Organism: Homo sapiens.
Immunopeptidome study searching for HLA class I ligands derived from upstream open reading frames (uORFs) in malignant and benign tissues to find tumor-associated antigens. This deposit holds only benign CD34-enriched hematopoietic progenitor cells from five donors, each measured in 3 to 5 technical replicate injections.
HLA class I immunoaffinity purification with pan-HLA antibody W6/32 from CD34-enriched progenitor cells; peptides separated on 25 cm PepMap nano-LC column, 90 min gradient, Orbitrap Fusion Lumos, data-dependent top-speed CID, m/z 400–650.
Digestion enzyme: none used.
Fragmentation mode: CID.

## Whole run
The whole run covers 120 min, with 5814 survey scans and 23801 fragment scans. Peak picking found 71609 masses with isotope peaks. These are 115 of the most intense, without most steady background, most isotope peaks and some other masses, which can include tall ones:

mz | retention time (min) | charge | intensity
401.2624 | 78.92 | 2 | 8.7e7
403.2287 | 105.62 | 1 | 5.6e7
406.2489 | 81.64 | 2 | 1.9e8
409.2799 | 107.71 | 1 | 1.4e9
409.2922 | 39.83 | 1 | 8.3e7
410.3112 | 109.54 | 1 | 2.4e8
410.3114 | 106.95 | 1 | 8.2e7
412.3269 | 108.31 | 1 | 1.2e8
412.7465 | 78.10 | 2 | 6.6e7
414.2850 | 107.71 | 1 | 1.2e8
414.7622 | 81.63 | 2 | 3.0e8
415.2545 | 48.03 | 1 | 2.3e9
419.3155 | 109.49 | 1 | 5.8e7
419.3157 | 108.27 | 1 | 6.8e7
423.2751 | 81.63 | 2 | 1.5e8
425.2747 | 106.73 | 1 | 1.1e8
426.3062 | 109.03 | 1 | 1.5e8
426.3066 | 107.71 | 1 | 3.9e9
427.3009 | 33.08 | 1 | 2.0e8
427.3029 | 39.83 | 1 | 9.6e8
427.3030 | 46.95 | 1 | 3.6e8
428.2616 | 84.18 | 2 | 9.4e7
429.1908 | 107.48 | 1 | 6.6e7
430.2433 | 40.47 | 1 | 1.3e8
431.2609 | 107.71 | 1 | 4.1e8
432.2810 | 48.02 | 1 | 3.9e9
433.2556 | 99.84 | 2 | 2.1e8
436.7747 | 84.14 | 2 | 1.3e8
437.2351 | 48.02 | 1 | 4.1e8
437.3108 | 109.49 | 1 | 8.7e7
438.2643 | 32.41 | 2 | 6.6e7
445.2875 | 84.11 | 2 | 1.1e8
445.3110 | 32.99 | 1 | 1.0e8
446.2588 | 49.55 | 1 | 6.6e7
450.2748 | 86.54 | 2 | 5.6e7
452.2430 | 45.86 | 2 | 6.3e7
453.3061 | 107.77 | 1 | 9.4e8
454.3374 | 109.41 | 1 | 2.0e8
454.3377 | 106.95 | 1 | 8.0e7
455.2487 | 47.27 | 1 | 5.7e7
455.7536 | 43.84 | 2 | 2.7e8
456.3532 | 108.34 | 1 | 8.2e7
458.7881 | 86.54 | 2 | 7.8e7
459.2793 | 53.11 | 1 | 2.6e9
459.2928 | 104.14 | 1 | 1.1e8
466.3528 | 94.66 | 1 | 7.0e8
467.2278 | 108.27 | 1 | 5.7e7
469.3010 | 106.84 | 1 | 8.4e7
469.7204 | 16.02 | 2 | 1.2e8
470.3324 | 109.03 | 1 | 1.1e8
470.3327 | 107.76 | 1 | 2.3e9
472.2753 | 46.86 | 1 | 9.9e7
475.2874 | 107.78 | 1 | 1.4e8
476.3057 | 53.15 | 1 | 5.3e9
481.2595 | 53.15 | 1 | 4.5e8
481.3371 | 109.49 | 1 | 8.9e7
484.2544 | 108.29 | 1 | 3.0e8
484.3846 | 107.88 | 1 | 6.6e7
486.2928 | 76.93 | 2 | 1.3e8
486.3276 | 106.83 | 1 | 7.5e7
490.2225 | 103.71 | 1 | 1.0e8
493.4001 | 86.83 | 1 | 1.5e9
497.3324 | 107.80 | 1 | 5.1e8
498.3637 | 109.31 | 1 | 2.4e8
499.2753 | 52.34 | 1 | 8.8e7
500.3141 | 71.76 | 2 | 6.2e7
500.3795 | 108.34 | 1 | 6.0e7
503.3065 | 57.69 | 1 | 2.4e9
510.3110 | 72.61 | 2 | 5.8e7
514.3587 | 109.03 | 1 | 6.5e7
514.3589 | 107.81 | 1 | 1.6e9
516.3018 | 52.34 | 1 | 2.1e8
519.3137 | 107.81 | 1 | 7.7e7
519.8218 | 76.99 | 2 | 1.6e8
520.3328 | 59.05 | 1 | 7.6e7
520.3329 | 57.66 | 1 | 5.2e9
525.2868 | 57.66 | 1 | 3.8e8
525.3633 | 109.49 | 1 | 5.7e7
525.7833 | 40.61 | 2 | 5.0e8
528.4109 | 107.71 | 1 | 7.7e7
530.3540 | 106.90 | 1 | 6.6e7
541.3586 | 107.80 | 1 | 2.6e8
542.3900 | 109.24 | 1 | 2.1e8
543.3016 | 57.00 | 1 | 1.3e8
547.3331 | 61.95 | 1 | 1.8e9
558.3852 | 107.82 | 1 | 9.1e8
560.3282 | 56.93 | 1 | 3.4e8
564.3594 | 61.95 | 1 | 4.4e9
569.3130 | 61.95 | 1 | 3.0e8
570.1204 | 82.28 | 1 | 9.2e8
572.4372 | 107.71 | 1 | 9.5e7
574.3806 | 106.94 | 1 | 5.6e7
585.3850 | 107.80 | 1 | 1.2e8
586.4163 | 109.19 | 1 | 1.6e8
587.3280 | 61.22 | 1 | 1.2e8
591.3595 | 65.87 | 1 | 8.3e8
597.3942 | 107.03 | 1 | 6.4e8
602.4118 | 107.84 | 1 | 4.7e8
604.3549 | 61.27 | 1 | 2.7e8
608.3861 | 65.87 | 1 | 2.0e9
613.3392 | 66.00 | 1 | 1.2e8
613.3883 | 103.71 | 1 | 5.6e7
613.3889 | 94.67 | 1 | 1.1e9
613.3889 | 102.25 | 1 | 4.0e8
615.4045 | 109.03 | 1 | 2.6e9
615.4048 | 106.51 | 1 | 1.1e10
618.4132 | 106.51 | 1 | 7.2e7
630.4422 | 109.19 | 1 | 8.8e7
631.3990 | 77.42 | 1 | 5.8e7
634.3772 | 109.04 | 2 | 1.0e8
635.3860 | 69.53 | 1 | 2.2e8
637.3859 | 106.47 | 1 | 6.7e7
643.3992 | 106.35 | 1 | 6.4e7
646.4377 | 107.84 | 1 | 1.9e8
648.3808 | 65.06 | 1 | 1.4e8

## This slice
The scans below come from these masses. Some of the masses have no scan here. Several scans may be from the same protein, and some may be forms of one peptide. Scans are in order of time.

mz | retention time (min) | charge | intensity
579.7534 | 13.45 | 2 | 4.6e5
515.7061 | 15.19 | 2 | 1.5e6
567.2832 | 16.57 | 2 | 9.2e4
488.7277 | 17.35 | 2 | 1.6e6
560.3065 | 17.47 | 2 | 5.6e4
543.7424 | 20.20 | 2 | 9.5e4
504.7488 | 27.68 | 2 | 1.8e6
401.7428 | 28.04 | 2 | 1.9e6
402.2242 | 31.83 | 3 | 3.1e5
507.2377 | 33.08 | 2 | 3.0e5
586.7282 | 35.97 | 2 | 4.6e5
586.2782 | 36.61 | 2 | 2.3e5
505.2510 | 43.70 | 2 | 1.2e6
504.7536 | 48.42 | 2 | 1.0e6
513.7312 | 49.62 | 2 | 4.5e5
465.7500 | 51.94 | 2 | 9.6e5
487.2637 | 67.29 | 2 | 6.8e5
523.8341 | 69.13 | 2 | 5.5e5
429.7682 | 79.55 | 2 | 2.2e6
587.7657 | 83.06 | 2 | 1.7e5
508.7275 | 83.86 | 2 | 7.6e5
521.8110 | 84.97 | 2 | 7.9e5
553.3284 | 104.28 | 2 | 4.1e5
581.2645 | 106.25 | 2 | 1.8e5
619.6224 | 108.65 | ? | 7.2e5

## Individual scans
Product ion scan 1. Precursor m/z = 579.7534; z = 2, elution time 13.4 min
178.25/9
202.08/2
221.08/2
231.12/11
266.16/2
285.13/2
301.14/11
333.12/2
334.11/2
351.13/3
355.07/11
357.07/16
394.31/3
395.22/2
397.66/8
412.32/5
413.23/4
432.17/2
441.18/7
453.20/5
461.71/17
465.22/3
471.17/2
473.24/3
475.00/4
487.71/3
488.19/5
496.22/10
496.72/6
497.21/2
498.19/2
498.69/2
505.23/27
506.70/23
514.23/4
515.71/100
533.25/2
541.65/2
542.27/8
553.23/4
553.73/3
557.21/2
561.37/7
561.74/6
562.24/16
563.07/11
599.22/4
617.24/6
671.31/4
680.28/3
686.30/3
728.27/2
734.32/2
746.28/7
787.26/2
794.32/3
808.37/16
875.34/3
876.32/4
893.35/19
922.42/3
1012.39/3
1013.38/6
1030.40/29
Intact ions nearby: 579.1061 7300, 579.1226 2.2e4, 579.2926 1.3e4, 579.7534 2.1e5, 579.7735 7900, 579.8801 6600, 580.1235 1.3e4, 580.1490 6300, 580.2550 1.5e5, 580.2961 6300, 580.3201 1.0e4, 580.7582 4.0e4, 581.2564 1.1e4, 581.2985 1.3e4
Annotated peaks: 351.13 y3 +NSM, 488.19 y4 +H, 617.24 y5 +E, 746.28 y6 +E, 893.35 y7 +F, 1030.40 y8 +H, 515.71 y8 2+, 266.16 b2 +KH, 413.23 b3 +F, 542.27 b4 +E, 671.31 b5 +E, 808.37 b6 +H, 922.42 b7 +N, 461.71 b7 2+, 505.23 b8 2+ +S, 333.12 y3-H2O, 334.11 y3-NH3, 471.17 y4-NH3, 599.22 y5-H2O, 728.27 y6-H2O, 875.34 y7-H2O, 876.32 y7-NH3, 1012.39 y8-H2O, 1013.38 y8-NH3, 506.70 y8-H2O 2+, 395.22 b3-H2O, 453.20 b7-NH3 2+, 496.22 b8-H2O 2+, 496.72 b8-NH3 2+, 202.08 int(NS), 285.13 int(HF)
Peptide call: KHFEEHNSM
Confidence in the match: 99%
Source protein: Nucleolar and spindle-associated protein 1 (NUSAP1, Q9BXS6)

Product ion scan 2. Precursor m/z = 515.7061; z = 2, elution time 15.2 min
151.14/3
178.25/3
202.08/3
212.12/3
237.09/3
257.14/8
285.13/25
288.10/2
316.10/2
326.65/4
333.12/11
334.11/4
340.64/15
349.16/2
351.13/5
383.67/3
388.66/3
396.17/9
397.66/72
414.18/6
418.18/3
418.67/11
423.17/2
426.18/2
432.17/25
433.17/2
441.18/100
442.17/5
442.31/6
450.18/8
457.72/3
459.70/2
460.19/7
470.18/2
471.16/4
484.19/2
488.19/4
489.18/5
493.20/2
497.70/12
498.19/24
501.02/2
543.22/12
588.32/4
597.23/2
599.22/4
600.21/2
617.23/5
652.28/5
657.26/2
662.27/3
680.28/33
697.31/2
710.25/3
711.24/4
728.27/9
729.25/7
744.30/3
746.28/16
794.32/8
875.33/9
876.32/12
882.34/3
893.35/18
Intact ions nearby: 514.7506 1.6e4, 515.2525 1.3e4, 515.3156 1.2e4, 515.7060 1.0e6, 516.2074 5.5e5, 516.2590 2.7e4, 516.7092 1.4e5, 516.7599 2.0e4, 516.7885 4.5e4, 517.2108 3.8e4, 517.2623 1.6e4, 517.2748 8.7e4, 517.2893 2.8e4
Against scan 1, this peptide measures about 128.09 Da lighter. Recurring here: scan 1's y3, y4, y5, y6 and y7. Shifted by that mass: that scan's b3 to 285.13 (b2 here), b4 to 414.18 (b3 here), b5 to 543.22 (b4 here), b6 to 680.28 (b5 here), b7 to 794.32 (b6 here).
Annotated peaks: 237.09 y2 +SM, 351.13 y3 +N, 488.19 y4 +H, 617.23 y5 +E, 746.28 y6 +E, 893.35 y7 +F, 285.13 b2 +HF, 414.18 b3 +E, 543.22 b4 +E, 680.28 b5 +H, 340.64 b5 2+, 794.32 b6 +N, 397.66 b6 2+, 441.18 b7 2+ +S, 333.12 y3-H2O, 334.11 y3-NH3, 470.18 y4-H2O, 471.16 y4-NH3, 599.22 y5-H2O, 600.21 y5-NH3, 728.27 y6-H2O, 729.25 y6-NH3, 875.33 y7-H2O, 876.32 y7-NH3, 396.17 b3-H2O, 662.27 b5-H2O, 388.66 b6-H2O 2+, 432.17 b7-H2O 2+, 257.14 a2, 652.28 a5, 202.08 int(NS)
Peptide call: HFEEHNSM
Confidence in the match: 99%
Source protein: Nucleolar and spindle-associated protein 1 (NUSAP1, Q9BXS6)

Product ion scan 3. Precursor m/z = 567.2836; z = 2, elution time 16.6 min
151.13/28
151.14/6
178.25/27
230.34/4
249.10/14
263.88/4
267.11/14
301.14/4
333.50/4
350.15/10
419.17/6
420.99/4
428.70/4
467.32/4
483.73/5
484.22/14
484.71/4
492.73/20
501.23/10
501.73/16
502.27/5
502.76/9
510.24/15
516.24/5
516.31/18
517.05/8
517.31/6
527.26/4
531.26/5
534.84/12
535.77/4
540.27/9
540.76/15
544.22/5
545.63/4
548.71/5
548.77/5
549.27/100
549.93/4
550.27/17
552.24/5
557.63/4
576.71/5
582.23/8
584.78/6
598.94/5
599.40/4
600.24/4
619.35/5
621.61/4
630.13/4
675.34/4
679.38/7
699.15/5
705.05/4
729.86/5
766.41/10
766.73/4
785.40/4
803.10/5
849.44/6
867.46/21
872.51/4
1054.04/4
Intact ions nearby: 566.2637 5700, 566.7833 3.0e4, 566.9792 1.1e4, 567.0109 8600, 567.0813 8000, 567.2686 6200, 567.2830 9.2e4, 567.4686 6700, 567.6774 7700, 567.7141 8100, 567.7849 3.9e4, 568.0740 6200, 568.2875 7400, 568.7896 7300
Annotated peaks: 516.31 y4, 679.38 y5 +Y, 766.41 y6 +S, 867.46 y7 +T, 502.76 y8 2+ +H, 267.11 b2 +EH, 501.73 b8 2+, 849.44 y7-H2O, 249.10 b2-H2O, 350.15 b3-H2O, 600.24 b5-H2O, 428.70 b7-H2O 2+, 492.73 b8-H2O 2+
Peptide call: EHTSYKQQL
Confidence in the match: 99%
Source protein: Structural maintenance of chromosomes protein 2 (SMC2, O95347)

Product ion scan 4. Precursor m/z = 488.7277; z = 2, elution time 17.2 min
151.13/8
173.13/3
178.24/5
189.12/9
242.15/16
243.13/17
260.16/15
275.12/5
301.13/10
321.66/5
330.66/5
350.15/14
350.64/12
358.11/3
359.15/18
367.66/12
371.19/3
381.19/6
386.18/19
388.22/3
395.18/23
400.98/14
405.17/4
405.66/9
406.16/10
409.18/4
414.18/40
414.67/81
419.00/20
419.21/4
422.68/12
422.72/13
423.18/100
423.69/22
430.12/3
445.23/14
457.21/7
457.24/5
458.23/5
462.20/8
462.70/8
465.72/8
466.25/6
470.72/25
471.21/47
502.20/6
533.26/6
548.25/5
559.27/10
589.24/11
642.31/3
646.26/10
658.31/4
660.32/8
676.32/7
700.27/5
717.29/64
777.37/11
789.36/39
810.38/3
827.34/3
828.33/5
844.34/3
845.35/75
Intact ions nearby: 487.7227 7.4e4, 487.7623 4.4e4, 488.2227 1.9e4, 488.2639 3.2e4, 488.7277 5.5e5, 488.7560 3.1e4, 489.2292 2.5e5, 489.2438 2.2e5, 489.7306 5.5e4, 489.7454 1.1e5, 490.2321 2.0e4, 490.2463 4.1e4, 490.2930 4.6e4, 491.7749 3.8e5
Annotated peaks: 260.16 y2 +QL, 388.22 y4 +GA, 676.32 y7 +SNS, 301.13 b2 +YH, 502.20 b4 +SN, 589.24 b5 +S, 646.26 b6 +G, 717.29 b7 +A, 359.15 b7 2+, 845.35 b8 +Q, 423.18 b8 2+, 242.15 y2-H2O, 243.13 y2-NH3, 371.19 y4-NH3, 457.24 y5-H2O, 458.23 y5-NH3, 658.31 y7-H2O, 700.27 b7-NH3, 350.15 b7-H2O 2+, 350.64 b7-NH3 2+, 827.34 b8-H2O, 828.33 b8-NH3, 414.18 b8-H2O 2+, 414.67 b8-NH3 2+
Peptide call: YHSNSGAQL
Confidence in the match: 99%
Source protein: Cip1-interacting zinc finger protein (CIZ1, Q9ULV3)

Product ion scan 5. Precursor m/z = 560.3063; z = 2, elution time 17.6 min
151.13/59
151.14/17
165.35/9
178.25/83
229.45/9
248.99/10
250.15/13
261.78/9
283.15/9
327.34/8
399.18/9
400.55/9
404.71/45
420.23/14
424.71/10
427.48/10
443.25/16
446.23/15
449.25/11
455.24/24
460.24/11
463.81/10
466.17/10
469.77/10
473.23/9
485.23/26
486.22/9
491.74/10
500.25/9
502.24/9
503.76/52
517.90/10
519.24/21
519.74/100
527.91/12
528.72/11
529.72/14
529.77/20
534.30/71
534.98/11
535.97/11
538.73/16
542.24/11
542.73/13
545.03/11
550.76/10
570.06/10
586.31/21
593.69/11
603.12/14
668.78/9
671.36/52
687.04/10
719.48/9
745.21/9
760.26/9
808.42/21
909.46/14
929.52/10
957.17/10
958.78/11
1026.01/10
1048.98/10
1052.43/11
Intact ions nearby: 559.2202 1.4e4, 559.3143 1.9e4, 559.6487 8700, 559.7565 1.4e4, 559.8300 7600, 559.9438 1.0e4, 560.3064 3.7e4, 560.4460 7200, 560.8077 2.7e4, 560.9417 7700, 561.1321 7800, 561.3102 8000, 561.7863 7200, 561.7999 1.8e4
Annotated peaks: 534.30 y4, 671.36 y5 +H, 808.42 y6 +H, 404.71 y6 2+, 909.46 y7 +T, 455.24 y7 2+, 503.76 y8 2+ +P, 449.25 b4, 586.31 b5 +H, 420.23 b7 2+ +PR, 469.77 b8 2+ +V, 446.23 y7-H2O 2+
Peptide call: IPTHHPRVY
Confidence in the match: 99%
Source protein: Membrane protein BRI3 (BRI3, O95415)

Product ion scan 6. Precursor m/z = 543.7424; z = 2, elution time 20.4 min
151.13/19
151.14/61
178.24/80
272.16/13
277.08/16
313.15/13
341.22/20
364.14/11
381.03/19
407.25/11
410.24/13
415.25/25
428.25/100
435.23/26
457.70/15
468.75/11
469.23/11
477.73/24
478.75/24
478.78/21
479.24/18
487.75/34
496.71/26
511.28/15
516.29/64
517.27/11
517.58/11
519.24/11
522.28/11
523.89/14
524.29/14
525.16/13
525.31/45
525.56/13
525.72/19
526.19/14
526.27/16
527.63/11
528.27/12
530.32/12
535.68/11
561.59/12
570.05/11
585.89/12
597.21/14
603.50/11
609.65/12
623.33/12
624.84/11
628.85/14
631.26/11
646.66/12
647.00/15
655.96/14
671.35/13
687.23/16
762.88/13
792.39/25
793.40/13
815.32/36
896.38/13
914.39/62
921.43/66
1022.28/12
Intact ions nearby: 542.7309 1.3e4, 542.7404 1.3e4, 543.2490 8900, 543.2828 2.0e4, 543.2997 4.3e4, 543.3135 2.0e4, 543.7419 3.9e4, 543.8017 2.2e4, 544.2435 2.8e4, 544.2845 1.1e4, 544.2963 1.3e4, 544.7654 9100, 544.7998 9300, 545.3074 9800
Annotated peaks: 687.23 y5, 815.32 y6 +K, 914.39 y7 +V, 457.70 y7 2+, 272.16 b3 +TAV, 792.39 b7, 921.43 b8 +E, 277.08 y2-H2O, 896.38 y7-H2O
Peptide call: TAVKNDYEM[+15.9949]
Confidence in the match: 99%
Source protein: Replication protein A 70 kDa DNA-binding subunit (RPA1, P27694)

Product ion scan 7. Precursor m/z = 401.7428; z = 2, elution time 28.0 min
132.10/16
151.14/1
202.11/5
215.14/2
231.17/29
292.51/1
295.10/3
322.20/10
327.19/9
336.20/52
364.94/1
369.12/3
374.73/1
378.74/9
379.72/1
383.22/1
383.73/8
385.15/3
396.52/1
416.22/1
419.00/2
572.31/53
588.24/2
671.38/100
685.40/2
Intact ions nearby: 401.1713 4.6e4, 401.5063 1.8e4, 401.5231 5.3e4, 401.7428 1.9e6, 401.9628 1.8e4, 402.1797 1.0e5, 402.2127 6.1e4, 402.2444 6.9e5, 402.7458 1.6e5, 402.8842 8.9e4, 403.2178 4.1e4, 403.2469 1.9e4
Annotated peaks: 132.10 y1 +L, 231.17 y2 +V, 416.22 b4, 572.31 b6 +GV, 671.38 b7 +V, 336.20 b7 2+, 327.19 b7-H2O 2+
Peptide call: GRTTGVVL
Confidence in the match: 90%
Source protein: Beta-centractin (ACTR1B, P42025) (or a close relative)

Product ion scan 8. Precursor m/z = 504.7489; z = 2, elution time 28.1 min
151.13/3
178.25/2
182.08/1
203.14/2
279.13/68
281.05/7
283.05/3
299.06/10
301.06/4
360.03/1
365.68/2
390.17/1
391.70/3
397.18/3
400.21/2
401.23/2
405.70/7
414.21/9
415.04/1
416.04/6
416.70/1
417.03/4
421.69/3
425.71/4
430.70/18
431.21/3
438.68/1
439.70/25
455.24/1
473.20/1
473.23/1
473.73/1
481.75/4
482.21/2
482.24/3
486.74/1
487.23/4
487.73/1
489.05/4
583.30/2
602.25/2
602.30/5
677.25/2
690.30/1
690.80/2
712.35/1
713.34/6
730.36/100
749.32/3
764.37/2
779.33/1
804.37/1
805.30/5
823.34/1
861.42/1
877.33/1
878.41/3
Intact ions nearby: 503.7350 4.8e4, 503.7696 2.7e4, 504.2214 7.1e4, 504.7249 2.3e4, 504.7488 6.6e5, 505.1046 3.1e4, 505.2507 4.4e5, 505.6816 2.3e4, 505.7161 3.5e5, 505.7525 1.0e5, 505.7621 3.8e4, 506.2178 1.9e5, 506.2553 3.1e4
Annotated peaks: 182.08 y1 +Y, 279.13 y2 +P, 764.37 y6, 861.42 y7 +P, 431.21 y7 2+, 401.23 b3 +FPR, 602.30 b5 +SN, 730.36 b6 +Q, 365.68 b6 2+, 414.21 b7 2+ +P, 390.17 y3-NH3, 712.35 b6-H2O, 713.34 b6-NH3, 405.70 b7-NH3 2+, 455.24 int(PRSN), 583.30 int(PRSNQ)
Peptide call: FPRSNQPY
Confidence in the match: 99%
Source protein: Caprin-1 (CAPRIN1, Q14444)

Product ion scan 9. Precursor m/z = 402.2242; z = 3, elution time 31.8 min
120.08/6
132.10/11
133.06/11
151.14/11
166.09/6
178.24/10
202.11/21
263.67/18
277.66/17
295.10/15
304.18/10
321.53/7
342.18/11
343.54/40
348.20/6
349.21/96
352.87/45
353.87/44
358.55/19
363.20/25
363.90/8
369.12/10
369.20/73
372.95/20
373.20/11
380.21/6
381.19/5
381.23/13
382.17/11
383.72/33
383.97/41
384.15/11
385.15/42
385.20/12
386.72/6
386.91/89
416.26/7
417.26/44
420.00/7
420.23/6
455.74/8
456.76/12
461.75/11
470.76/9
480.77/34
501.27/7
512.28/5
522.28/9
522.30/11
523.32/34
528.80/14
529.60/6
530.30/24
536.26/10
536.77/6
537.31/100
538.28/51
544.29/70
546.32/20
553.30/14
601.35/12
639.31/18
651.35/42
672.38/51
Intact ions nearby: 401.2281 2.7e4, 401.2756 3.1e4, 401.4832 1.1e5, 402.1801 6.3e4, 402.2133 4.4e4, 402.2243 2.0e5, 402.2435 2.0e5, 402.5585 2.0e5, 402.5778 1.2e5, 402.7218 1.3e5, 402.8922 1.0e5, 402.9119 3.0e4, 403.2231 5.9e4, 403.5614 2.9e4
Annotated peaks: 522.30 y4, 651.35 y5 +E, 417.26 b3 +RLF, 277.66 b4 2+ +H, 342.18 b5 2+ +E, 420.23 b6 2+ +R, 470.76 b7 2+ +T, 544.29 b8 2+ +F, 461.75 b7-H2O 2+, 120.08 F immonium
Peptide call: RLFHERTFV
Confidence in the match: 99%
Source protein: Unconventional myosin-XVIIIa (MYO18A, Q92614)

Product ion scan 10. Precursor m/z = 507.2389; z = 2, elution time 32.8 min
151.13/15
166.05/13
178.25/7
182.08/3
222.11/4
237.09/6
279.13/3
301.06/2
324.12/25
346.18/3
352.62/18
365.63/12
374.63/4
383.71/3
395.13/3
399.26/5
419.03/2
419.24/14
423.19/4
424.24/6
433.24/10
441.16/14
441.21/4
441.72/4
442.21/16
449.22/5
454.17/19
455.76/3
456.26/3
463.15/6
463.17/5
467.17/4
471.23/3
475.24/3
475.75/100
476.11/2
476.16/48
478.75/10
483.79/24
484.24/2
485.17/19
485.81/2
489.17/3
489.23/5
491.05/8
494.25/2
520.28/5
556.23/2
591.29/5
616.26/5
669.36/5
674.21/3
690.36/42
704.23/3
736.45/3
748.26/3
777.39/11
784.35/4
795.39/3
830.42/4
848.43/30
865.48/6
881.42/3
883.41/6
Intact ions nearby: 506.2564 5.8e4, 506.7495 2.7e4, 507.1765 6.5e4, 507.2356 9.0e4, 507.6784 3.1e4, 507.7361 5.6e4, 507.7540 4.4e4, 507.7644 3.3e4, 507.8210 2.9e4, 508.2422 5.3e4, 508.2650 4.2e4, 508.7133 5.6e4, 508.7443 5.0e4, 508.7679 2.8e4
Annotated peaks: 166.05 y1 +M[+15.9949], 237.09 y2 +A, 324.12 y3 +S, 423.19 y4 +V, 591.29 b5, 690.36 b6 +V, 777.39 b7 +S, 848.43 b8 +A, 830.42 b8-H2O
Peptide call: ARDFTVSAM[+15.9949]
Confidence in the match: 99%
Source protein: Eukaryotic initiation factor 4A-I (EIF4A1, P60842)

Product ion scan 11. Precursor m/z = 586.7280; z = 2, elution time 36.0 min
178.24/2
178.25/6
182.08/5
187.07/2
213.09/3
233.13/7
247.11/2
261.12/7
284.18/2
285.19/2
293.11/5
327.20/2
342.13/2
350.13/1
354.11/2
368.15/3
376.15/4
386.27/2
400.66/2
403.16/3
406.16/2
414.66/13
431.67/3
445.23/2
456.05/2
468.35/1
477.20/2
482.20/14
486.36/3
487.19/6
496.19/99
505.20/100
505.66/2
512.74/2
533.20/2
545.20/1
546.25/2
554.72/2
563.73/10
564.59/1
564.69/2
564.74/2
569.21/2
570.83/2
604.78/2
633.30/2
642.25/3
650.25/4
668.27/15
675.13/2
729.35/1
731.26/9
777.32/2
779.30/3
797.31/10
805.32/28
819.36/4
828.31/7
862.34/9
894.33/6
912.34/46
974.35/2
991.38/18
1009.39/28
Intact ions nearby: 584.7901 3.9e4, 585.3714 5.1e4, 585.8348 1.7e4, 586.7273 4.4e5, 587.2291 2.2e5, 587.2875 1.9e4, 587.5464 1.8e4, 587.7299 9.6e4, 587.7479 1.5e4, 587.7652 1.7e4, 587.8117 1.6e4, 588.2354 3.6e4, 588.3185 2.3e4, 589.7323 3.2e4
Annotated peaks: 182.08 y1 +Y, 368.15 y3 +GE, 797.31 y6 +EYH, 912.34 y7 +D, 1009.39 y8 +P, 261.12 b2 +YP, 376.15 b3 +D, 505.20 b4 +E, 805.32 b6 +YH, 403.16 b6 2+, 862.34 b7 +G, 431.67 b7 2+, 991.38 b8 +E, 496.19 b8 2+, 293.11 y2-H2O, 350.13 y3-H2O, 487.19 y4-H2O, 779.30 y6-H2O, 894.33 y7-H2O, 233.13 a2, 477.20 a4, 777.32 a6, 187.07 int(GE), 213.09 int(PD), 342.13 int(PDE), 545.20 int(DEYH), 642.25 int(PDEYH)
Peptide call: YPDEYHGEY
Confidence in the match: 99%
Source protein: Calponin-3 (CNN3, Q15417)

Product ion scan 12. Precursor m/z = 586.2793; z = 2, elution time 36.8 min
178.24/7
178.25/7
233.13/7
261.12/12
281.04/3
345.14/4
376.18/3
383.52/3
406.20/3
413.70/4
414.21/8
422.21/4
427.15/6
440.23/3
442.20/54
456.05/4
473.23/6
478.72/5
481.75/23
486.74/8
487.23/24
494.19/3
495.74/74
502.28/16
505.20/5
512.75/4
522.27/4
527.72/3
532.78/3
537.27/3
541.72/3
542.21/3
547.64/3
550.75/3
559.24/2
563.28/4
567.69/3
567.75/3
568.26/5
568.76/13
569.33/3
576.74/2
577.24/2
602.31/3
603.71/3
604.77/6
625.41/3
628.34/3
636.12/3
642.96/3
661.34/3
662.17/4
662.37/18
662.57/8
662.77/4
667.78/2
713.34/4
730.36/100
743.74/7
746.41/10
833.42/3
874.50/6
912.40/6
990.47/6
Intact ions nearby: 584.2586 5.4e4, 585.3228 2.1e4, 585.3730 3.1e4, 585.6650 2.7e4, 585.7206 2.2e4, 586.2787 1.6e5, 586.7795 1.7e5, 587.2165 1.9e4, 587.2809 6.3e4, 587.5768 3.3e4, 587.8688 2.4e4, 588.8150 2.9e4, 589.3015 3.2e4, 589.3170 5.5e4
Relative to scan 8, this peptide measures about 163.06 Da heavier. The peaks in common include scan 8's b5, b6 and b7 2+. Shifted by that mass, divided by the ion's charge: scan 8's y1 to 345.14 (y2 here), y2 to 442.20 (y3 here), y7 2+ to 512.75 (y8 2+ here).
Annotated peaks: 345.14 y2 +YY, 442.20 y3 +P, 512.75 y8 2+, 602.31 b5, 730.36 b6 +Q, 414.21 b7 2+ +P, 990.47 b8 +Y, 495.74 b8 2+, 713.34 b6-NH3, 486.74 b8-H2O 2+, 487.23 b8-NH3 2+, 233.13 int(PY-CO), 261.12 int(PY)
Peptide call: FPRSNQPYY
Confidence in the match: 99%
Source protein: Caprin-1 (CAPRIN1, Q14444)

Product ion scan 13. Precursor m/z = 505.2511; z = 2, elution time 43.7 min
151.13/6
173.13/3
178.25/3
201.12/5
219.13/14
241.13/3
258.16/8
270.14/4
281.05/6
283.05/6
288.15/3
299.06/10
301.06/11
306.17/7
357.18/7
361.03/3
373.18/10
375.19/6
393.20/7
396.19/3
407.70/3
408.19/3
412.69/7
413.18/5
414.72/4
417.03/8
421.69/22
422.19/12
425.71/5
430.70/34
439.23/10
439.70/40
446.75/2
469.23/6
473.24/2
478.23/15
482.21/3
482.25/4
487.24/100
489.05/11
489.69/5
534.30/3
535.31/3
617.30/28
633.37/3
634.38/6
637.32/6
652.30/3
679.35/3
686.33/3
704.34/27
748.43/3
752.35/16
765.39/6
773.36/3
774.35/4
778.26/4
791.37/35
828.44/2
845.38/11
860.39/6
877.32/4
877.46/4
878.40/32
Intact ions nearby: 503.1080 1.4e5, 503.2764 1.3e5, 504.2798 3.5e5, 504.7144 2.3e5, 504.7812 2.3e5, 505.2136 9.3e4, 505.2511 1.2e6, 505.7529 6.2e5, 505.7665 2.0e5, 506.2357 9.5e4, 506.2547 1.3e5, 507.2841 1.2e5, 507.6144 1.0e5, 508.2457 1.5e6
Annotated peaks: 219.13 y2 +SL, 306.17 y3 +S, 393.20 y4 +S, 637.32 y6 +PF, 752.35 y7 +D, 258.16 b2 +TR, 373.18 b3 +D, 617.30 b5 +PF, 704.34 b6 +S, 791.37 b7 +S, 396.19 b7 2+, 878.40 b8 +S, 439.70 b8 2+, 201.12 y2-H2O, 288.15 y3-H2O, 375.19 y4-H2O, 241.13 b2-NH3, 686.33 b6-H2O, 773.36 b7-H2O, 860.39 b8-H2O, 430.70 b8-H2O 2+
Peptide call: TRDPFSSSL
Confidence in the match: 99%
Source protein: ATP-dependent RNA helicase DHX30 (DHX30, Q7L2E3)

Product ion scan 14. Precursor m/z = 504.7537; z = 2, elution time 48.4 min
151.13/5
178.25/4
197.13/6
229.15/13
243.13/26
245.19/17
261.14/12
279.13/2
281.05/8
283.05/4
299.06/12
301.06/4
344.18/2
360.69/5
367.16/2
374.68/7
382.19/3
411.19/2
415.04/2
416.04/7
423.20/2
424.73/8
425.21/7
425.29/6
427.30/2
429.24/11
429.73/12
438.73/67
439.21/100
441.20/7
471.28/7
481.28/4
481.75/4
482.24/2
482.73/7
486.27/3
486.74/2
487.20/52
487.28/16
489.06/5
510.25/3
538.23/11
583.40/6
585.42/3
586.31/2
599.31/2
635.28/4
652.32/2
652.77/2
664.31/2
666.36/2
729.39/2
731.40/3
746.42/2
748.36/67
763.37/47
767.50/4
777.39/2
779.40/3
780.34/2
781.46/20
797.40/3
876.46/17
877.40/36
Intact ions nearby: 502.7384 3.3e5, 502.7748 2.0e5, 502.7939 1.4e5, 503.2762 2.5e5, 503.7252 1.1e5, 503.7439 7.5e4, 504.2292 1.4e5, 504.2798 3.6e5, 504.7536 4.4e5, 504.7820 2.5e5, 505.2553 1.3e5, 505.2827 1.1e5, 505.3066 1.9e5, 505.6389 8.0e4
Annotated peaks: 261.14 y2 +EL, 471.28 y4 +PI, 586.31 y5 +D, 423.20 b4, 538.23 b5 +D, 635.28 b6 +P, 748.36 b7 +I, 374.68 b7 2+, 877.40 b8 +E, 439.21 b8 2+, 243.13 y2-H2O
Peptide call: AHDVDPIEL
Confidence in the match: 80%
Runners-up: THPSDPLEL, 5%

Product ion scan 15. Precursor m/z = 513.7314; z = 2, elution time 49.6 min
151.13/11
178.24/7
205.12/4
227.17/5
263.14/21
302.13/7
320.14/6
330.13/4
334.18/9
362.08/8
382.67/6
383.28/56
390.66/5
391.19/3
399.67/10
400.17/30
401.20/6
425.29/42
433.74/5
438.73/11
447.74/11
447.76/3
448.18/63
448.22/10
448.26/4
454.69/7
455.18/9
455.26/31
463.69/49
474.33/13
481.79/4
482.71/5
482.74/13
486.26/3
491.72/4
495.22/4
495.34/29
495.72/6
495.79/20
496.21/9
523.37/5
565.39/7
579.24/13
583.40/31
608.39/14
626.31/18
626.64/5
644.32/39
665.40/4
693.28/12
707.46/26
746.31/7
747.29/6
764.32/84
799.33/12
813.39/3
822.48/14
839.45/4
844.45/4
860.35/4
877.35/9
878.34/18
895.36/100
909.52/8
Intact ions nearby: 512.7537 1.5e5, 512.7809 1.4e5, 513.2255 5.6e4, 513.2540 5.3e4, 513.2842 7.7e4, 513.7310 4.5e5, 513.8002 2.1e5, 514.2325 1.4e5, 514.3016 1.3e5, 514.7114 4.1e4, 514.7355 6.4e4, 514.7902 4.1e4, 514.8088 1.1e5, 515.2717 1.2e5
Annotated peaks: 263.14 y2 +ML, 334.18 y3 +A, 448.22 y4 +N, 579.24 b5, 693.28 b6 +N, 764.32 b7 +A, 895.36 b8 +M, 746.31 b7-H2O, 747.29 b7-NH3, 877.35 b8-H2O, 878.34 b8-NH3
Peptide call: FQSDTNAML
Confidence in the match: 95%
Source protein: YEATS domain-containing protein 4 (YEATS4, O95619)

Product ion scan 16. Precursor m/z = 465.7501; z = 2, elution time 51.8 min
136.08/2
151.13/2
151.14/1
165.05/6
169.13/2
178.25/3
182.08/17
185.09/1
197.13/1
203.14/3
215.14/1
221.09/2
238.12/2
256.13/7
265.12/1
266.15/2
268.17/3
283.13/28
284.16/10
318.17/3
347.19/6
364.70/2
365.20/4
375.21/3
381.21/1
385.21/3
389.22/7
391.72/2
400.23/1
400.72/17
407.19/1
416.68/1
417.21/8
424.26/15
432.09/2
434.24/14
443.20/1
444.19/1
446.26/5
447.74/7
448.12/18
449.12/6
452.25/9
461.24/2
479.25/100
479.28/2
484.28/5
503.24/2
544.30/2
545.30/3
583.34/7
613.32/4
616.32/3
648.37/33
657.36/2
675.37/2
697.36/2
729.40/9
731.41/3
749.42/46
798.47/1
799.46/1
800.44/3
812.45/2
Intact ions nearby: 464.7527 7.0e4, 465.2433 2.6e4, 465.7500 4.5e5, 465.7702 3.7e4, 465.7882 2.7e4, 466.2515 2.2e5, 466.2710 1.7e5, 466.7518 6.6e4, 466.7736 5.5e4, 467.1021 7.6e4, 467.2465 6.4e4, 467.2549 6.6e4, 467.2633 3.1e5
Annotated peaks: 182.08 y1 +Y, 479.25 y4 +PSI, 675.37 y6 +PV, 185.09 b2 +PS, 256.13 b3 +A, 452.25 b5 +PV, 749.42 b8 +PSI, 461.24 y4-H2O, 657.36 y6-H2O, 238.12 b3-H2O, 434.24 b5-H2O, 731.41 b8-H2O, 424.26 a5, 169.13 int(PV-CO), 197.13 int(PV), 266.15 int(VPS-H2O), 268.17 int(APV), 284.16 int(VPS), 381.21 int(PVPS), 136.08 Y immonium
Peptide call: PSAPVPSIY
Confidence in the match: 40%
Runners-up: PSPAVPSIY, 35%
Another precursor seems to contribute: VVDAVVTQV/2 at m/z 465.27, with 347.19 y3, 385.21 b4, 446.26 y4, 484.28 b5, 583.34 b6, 812.45 b8

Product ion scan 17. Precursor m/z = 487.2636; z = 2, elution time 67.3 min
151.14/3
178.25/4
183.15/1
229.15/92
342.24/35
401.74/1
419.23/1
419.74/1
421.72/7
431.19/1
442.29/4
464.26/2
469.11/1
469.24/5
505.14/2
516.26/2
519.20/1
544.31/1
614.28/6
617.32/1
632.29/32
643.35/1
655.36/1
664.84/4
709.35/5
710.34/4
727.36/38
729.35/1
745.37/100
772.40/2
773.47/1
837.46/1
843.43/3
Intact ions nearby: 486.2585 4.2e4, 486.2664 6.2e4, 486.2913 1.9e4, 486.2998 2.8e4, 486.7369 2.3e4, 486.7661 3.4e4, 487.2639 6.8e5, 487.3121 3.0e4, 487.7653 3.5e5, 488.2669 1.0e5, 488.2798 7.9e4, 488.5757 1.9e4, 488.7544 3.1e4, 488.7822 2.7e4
Annotated peaks: 229.15 y2 +PL, 342.24 y3 +L, 519.20 b5, 632.29 b6 +I, 745.37 b7 +L, 614.28 b6-H2O, 727.36 b7-H2O
Peptide call: TQDSSILPL
Confidence in the match: 90%
Source protein: Ornithine decarboxylase antizyme 2 (OAZ2, O95190)

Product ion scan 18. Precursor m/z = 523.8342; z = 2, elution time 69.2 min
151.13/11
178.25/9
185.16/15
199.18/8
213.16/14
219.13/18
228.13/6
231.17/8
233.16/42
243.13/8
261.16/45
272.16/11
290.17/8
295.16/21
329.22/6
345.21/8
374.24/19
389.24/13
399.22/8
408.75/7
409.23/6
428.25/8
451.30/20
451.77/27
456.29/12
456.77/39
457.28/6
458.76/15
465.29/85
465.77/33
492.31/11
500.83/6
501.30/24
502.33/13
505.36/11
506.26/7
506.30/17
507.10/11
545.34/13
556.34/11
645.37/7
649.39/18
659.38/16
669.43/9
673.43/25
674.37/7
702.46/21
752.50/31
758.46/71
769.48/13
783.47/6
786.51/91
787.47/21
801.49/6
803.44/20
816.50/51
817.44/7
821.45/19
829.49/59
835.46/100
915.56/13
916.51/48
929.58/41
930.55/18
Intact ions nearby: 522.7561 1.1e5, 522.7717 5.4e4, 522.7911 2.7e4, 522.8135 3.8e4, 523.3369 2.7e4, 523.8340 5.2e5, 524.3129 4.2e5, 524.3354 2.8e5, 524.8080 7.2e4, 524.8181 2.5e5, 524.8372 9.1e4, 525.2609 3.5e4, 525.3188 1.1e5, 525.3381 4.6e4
Annotated peaks: 231.17 y2 +LV, 345.21 y3 +N, 673.43 y6 +KSI, 786.51 y7 +I, 261.16 b2 +FL, 374.24 b3 +I, 702.46 b6 +KSI, 816.50 b7 +N, 408.75 b7 2+, 929.58 b8 +L, 465.29 b8 2+, 769.48 y7-NH3, 456.29 b8-H2O 2+, 233.16 a2, 428.25 int(SINL)
Peptide call: FLIKSINLV
Confidence in the match: 99%
Source protein: Kelch repeat and BTB domain-containing protein 3 (KBTBD3, Q8NAB2)
Another precursor seems to contribute: VLGEFLKEI/2 at m/z 524.31, with 213.16 b2, 389.24 y3, 399.22 b4, 649.39 y5, 659.38 b6, 787.47 b7, 835.46 y7, 916.51 b8

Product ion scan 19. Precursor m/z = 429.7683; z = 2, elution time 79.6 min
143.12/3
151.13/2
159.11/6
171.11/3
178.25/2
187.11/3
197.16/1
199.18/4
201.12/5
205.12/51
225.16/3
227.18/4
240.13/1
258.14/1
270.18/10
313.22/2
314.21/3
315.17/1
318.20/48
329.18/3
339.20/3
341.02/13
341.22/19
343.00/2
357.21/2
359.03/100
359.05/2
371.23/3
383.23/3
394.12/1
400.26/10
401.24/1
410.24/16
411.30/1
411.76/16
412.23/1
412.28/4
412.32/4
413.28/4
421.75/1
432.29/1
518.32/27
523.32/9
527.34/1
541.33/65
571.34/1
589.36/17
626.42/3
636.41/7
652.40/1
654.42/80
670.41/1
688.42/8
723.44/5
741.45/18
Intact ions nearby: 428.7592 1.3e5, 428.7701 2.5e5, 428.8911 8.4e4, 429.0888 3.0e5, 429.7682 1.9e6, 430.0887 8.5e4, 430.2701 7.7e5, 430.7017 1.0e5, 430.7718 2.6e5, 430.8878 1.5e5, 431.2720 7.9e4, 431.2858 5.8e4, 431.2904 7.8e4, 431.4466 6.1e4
Annotated peaks: 205.12 y2 +SV, 318.20 y3 +I, 518.32 y5 +SL, 589.36 y6 +A, 688.42 y7 +V, 171.11 b2 +GL, 270.18 b3 +V, 341.22 b4 +A, 541.33 b6 +SL, 654.42 b7 +I, 741.45 b8 +S, 187.11 y2-H2O, 413.28 y4-H2O, 571.34 y6-H2O, 670.41 y7-H2O, 410.24 b5-H2O, 523.32 b6-H2O, 636.41 b7-H2O, 723.44 b8-H2O, 143.12 a2, 313.22 a4, 626.42 a7, 199.18 int(LI-CO), 201.12 int(SL), 227.18 int(LI), 240.13 int(VAS-H2O), 258.14 int(VAS), 314.21 int(SLI), 371.23 int(LVAS), 401.24 int(SLIS)
Peptide call: GLVASLISV
Confidence in the match: 99%
Source protein: Structural maintenance of chromosomes protein 2 (SMC2, O95347)

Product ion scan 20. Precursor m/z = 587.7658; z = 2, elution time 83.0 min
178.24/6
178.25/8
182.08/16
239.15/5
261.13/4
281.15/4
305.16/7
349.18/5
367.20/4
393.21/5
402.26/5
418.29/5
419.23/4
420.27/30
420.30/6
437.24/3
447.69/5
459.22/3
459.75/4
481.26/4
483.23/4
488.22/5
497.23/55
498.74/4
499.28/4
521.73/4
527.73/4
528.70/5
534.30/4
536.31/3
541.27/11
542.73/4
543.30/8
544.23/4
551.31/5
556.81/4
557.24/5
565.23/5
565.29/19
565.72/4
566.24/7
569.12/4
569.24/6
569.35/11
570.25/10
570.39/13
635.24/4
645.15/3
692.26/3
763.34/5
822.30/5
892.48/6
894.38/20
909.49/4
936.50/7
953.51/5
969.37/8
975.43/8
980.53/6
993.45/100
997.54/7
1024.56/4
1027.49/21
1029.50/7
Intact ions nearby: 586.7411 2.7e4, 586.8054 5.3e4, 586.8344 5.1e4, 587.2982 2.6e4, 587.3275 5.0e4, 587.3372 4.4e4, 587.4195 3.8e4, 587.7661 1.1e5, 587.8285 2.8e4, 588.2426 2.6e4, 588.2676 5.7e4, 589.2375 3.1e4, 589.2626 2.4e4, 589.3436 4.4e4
Annotated peaks: 182.08 y1 +Y, 281.15 y2 +V, 763.34 b6, 894.38 b7 +M, 993.45 b8 +V, 975.43 b8-H2O
Peptide call: EPFNFQMVY
Confidence in the match: 98%
Source protein: Origin recognition complex subunit 4 (ORC4, O43929)

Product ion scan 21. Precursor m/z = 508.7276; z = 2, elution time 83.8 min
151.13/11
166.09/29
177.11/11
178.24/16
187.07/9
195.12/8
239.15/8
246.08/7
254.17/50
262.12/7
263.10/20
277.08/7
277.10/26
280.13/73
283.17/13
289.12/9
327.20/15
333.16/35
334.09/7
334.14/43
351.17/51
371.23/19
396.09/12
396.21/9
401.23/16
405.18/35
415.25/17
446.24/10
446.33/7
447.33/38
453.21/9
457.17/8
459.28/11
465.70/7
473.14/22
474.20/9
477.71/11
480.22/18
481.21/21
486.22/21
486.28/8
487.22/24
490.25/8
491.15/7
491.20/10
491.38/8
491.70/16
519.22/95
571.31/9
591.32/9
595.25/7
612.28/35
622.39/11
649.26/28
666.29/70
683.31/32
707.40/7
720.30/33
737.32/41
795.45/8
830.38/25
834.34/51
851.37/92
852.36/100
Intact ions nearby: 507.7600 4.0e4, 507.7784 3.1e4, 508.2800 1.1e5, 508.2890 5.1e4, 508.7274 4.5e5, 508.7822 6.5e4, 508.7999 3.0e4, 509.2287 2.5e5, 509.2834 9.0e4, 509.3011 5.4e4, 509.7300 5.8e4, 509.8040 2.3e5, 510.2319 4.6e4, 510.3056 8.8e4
Annotated peaks: 166.09 y1 +F, 280.13 y2 +N, 351.17 y3 +A, 612.28 y5 +NF, 683.31 y6 +A, 830.38 y7 +F, 187.07 b2 +DA, 334.14 b3 +F, 405.18 b4 +A, 519.22 b5 +N, 666.29 b6 +F, 737.32 b7 +A, 851.37 b8 +N, 262.12 y2-H2O, 263.10 y2-NH3, 333.16 y3-H2O, 480.22 y4-H2O, 481.21 y4-NH3, 595.25 y5-NH3, 649.26 b6-NH3, 720.30 b7-NH3, 834.34 b8-NH3
Peptide call: DAFANFANF
Confidence in the match: 99%
Source protein: Clathrin interactor 1 (CLINT1, Q14677)

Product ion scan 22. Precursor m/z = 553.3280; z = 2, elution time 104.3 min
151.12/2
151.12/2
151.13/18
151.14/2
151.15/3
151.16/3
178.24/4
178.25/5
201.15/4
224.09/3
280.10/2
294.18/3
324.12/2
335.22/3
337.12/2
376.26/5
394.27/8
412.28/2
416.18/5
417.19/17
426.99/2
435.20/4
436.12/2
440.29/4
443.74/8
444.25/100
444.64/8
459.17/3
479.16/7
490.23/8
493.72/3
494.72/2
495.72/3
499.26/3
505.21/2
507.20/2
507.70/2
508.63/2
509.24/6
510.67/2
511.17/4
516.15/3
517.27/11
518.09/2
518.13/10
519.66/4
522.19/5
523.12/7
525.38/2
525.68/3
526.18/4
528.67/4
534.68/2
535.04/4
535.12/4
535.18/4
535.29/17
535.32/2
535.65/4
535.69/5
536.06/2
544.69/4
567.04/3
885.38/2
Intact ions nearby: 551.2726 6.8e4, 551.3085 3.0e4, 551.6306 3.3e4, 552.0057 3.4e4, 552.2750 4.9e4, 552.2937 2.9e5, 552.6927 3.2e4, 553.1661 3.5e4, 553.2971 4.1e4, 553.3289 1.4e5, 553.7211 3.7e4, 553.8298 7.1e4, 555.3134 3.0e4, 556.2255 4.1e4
Annotated peaks: no ion series assigned
Peptide call: unassigned

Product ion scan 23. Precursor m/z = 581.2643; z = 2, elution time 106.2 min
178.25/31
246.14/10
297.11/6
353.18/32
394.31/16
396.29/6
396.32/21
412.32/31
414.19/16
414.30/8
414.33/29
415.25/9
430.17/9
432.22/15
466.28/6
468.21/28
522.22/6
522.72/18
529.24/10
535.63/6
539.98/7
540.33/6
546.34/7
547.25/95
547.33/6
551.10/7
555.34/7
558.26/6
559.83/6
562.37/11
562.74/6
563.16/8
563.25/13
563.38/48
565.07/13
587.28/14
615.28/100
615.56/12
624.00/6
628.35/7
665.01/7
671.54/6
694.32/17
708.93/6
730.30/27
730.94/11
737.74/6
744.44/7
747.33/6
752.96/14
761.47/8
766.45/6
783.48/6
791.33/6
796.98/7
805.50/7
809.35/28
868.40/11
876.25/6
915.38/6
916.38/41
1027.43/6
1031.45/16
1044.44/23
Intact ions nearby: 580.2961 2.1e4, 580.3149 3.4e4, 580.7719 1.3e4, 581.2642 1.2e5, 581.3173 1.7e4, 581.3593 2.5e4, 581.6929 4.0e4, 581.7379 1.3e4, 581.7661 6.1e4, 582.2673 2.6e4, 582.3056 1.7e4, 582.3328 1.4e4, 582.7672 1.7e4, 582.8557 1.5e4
Annotated peaks: 246.14 y2 +QV, 432.22 y3 +W, 547.25 y4 +D, 694.32 y5 +F, 809.35 y6 +D, 353.18 b3 +[-17.0265]-QLQ, 468.21 b4 +D, 615.28 b5 +F, 730.30 b6 +D, 916.38 b7 +W, 1044.44 b8 +Q, 529.24 y4-H2O, 791.33 y6-H2O, 587.28 a5, 430.17 int(DWQ)
Peptide call: [-17.0265]-QLQDFDWQV
Confidence in the match: 99%
Source protein: COMM domain-containing protein 8 (COMMD8, Q9NX08)

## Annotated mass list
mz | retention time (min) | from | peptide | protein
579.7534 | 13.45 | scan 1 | KHFEEHNSM | NUSAP1
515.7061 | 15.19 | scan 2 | HFEEHNSM | NUSAP1
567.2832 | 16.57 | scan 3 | EHTSYKQQL | SMC2
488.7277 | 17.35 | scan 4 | YHSNSGAQL | CIZ1
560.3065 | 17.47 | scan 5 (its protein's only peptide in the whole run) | IPTHHPRVY | BRI3 (rests on one peptide)
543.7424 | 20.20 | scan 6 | TAVKNDYEM[+15.9949] | RPA1
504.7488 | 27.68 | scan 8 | FPRSNQPY | CAPRIN1
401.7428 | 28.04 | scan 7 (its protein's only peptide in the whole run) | GRTTGVVL | ACTR1B (or a close relative) (rests on one peptide)
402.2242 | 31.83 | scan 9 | RLFHERTFV | MYO18A
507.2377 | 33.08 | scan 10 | ARDFTVSAM[+15.9949] | EIF4A1
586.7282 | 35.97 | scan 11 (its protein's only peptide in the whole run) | YPDEYHGEY | CNN3 (rests on one peptide)
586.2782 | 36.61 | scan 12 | FPRSNQPYY | CAPRIN1
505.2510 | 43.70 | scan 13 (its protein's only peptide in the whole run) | TRDPFSSSL | DHX30 (rests on one peptide)
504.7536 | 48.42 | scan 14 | AHDVDPIEL (uncertain) | -
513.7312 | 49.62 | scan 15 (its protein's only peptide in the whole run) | FQSDTNAML | YEATS4 (rests on one peptide)
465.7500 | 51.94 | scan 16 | PSAPVPSIY (only a guess) | -
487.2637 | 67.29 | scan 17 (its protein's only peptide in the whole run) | TQDSSILPL | OAZ2 (rests on one peptide)
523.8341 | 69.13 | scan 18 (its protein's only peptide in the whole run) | FLIKSINLV | KBTBD3 (rests on one peptide)
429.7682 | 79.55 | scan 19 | GLVASLISV | SMC2
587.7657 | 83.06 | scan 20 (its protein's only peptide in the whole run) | EPFNFQMVY | ORC4 (rests on one peptide)
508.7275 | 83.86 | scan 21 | DAFANFANF | CLINT1
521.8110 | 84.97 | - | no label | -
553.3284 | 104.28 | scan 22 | no label | -
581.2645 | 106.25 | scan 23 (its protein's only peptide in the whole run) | [-17.0265]-QLQDFDWQV | COMMD8 (rests on one peptide)
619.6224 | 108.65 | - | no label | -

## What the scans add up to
- Scans 1 and 2: 2 peptides of Nucleolar and spindle-associated protein 1 (NUSAP1, Q9BXS6). These scans cover residues 208-216 of its 441 residues.
- Scans 3 and 19: 2 peptides of Structural maintenance of chromosomes protein 2 (SMC2, O95347). These scans cover residues 524-532 and 832-840 of its 1197 residues.
- Scans 8 and 12: 2 peptides of Caprin-1 (CAPRIN1, Q14444). These scans cover residues 597-605 of its 709 residues.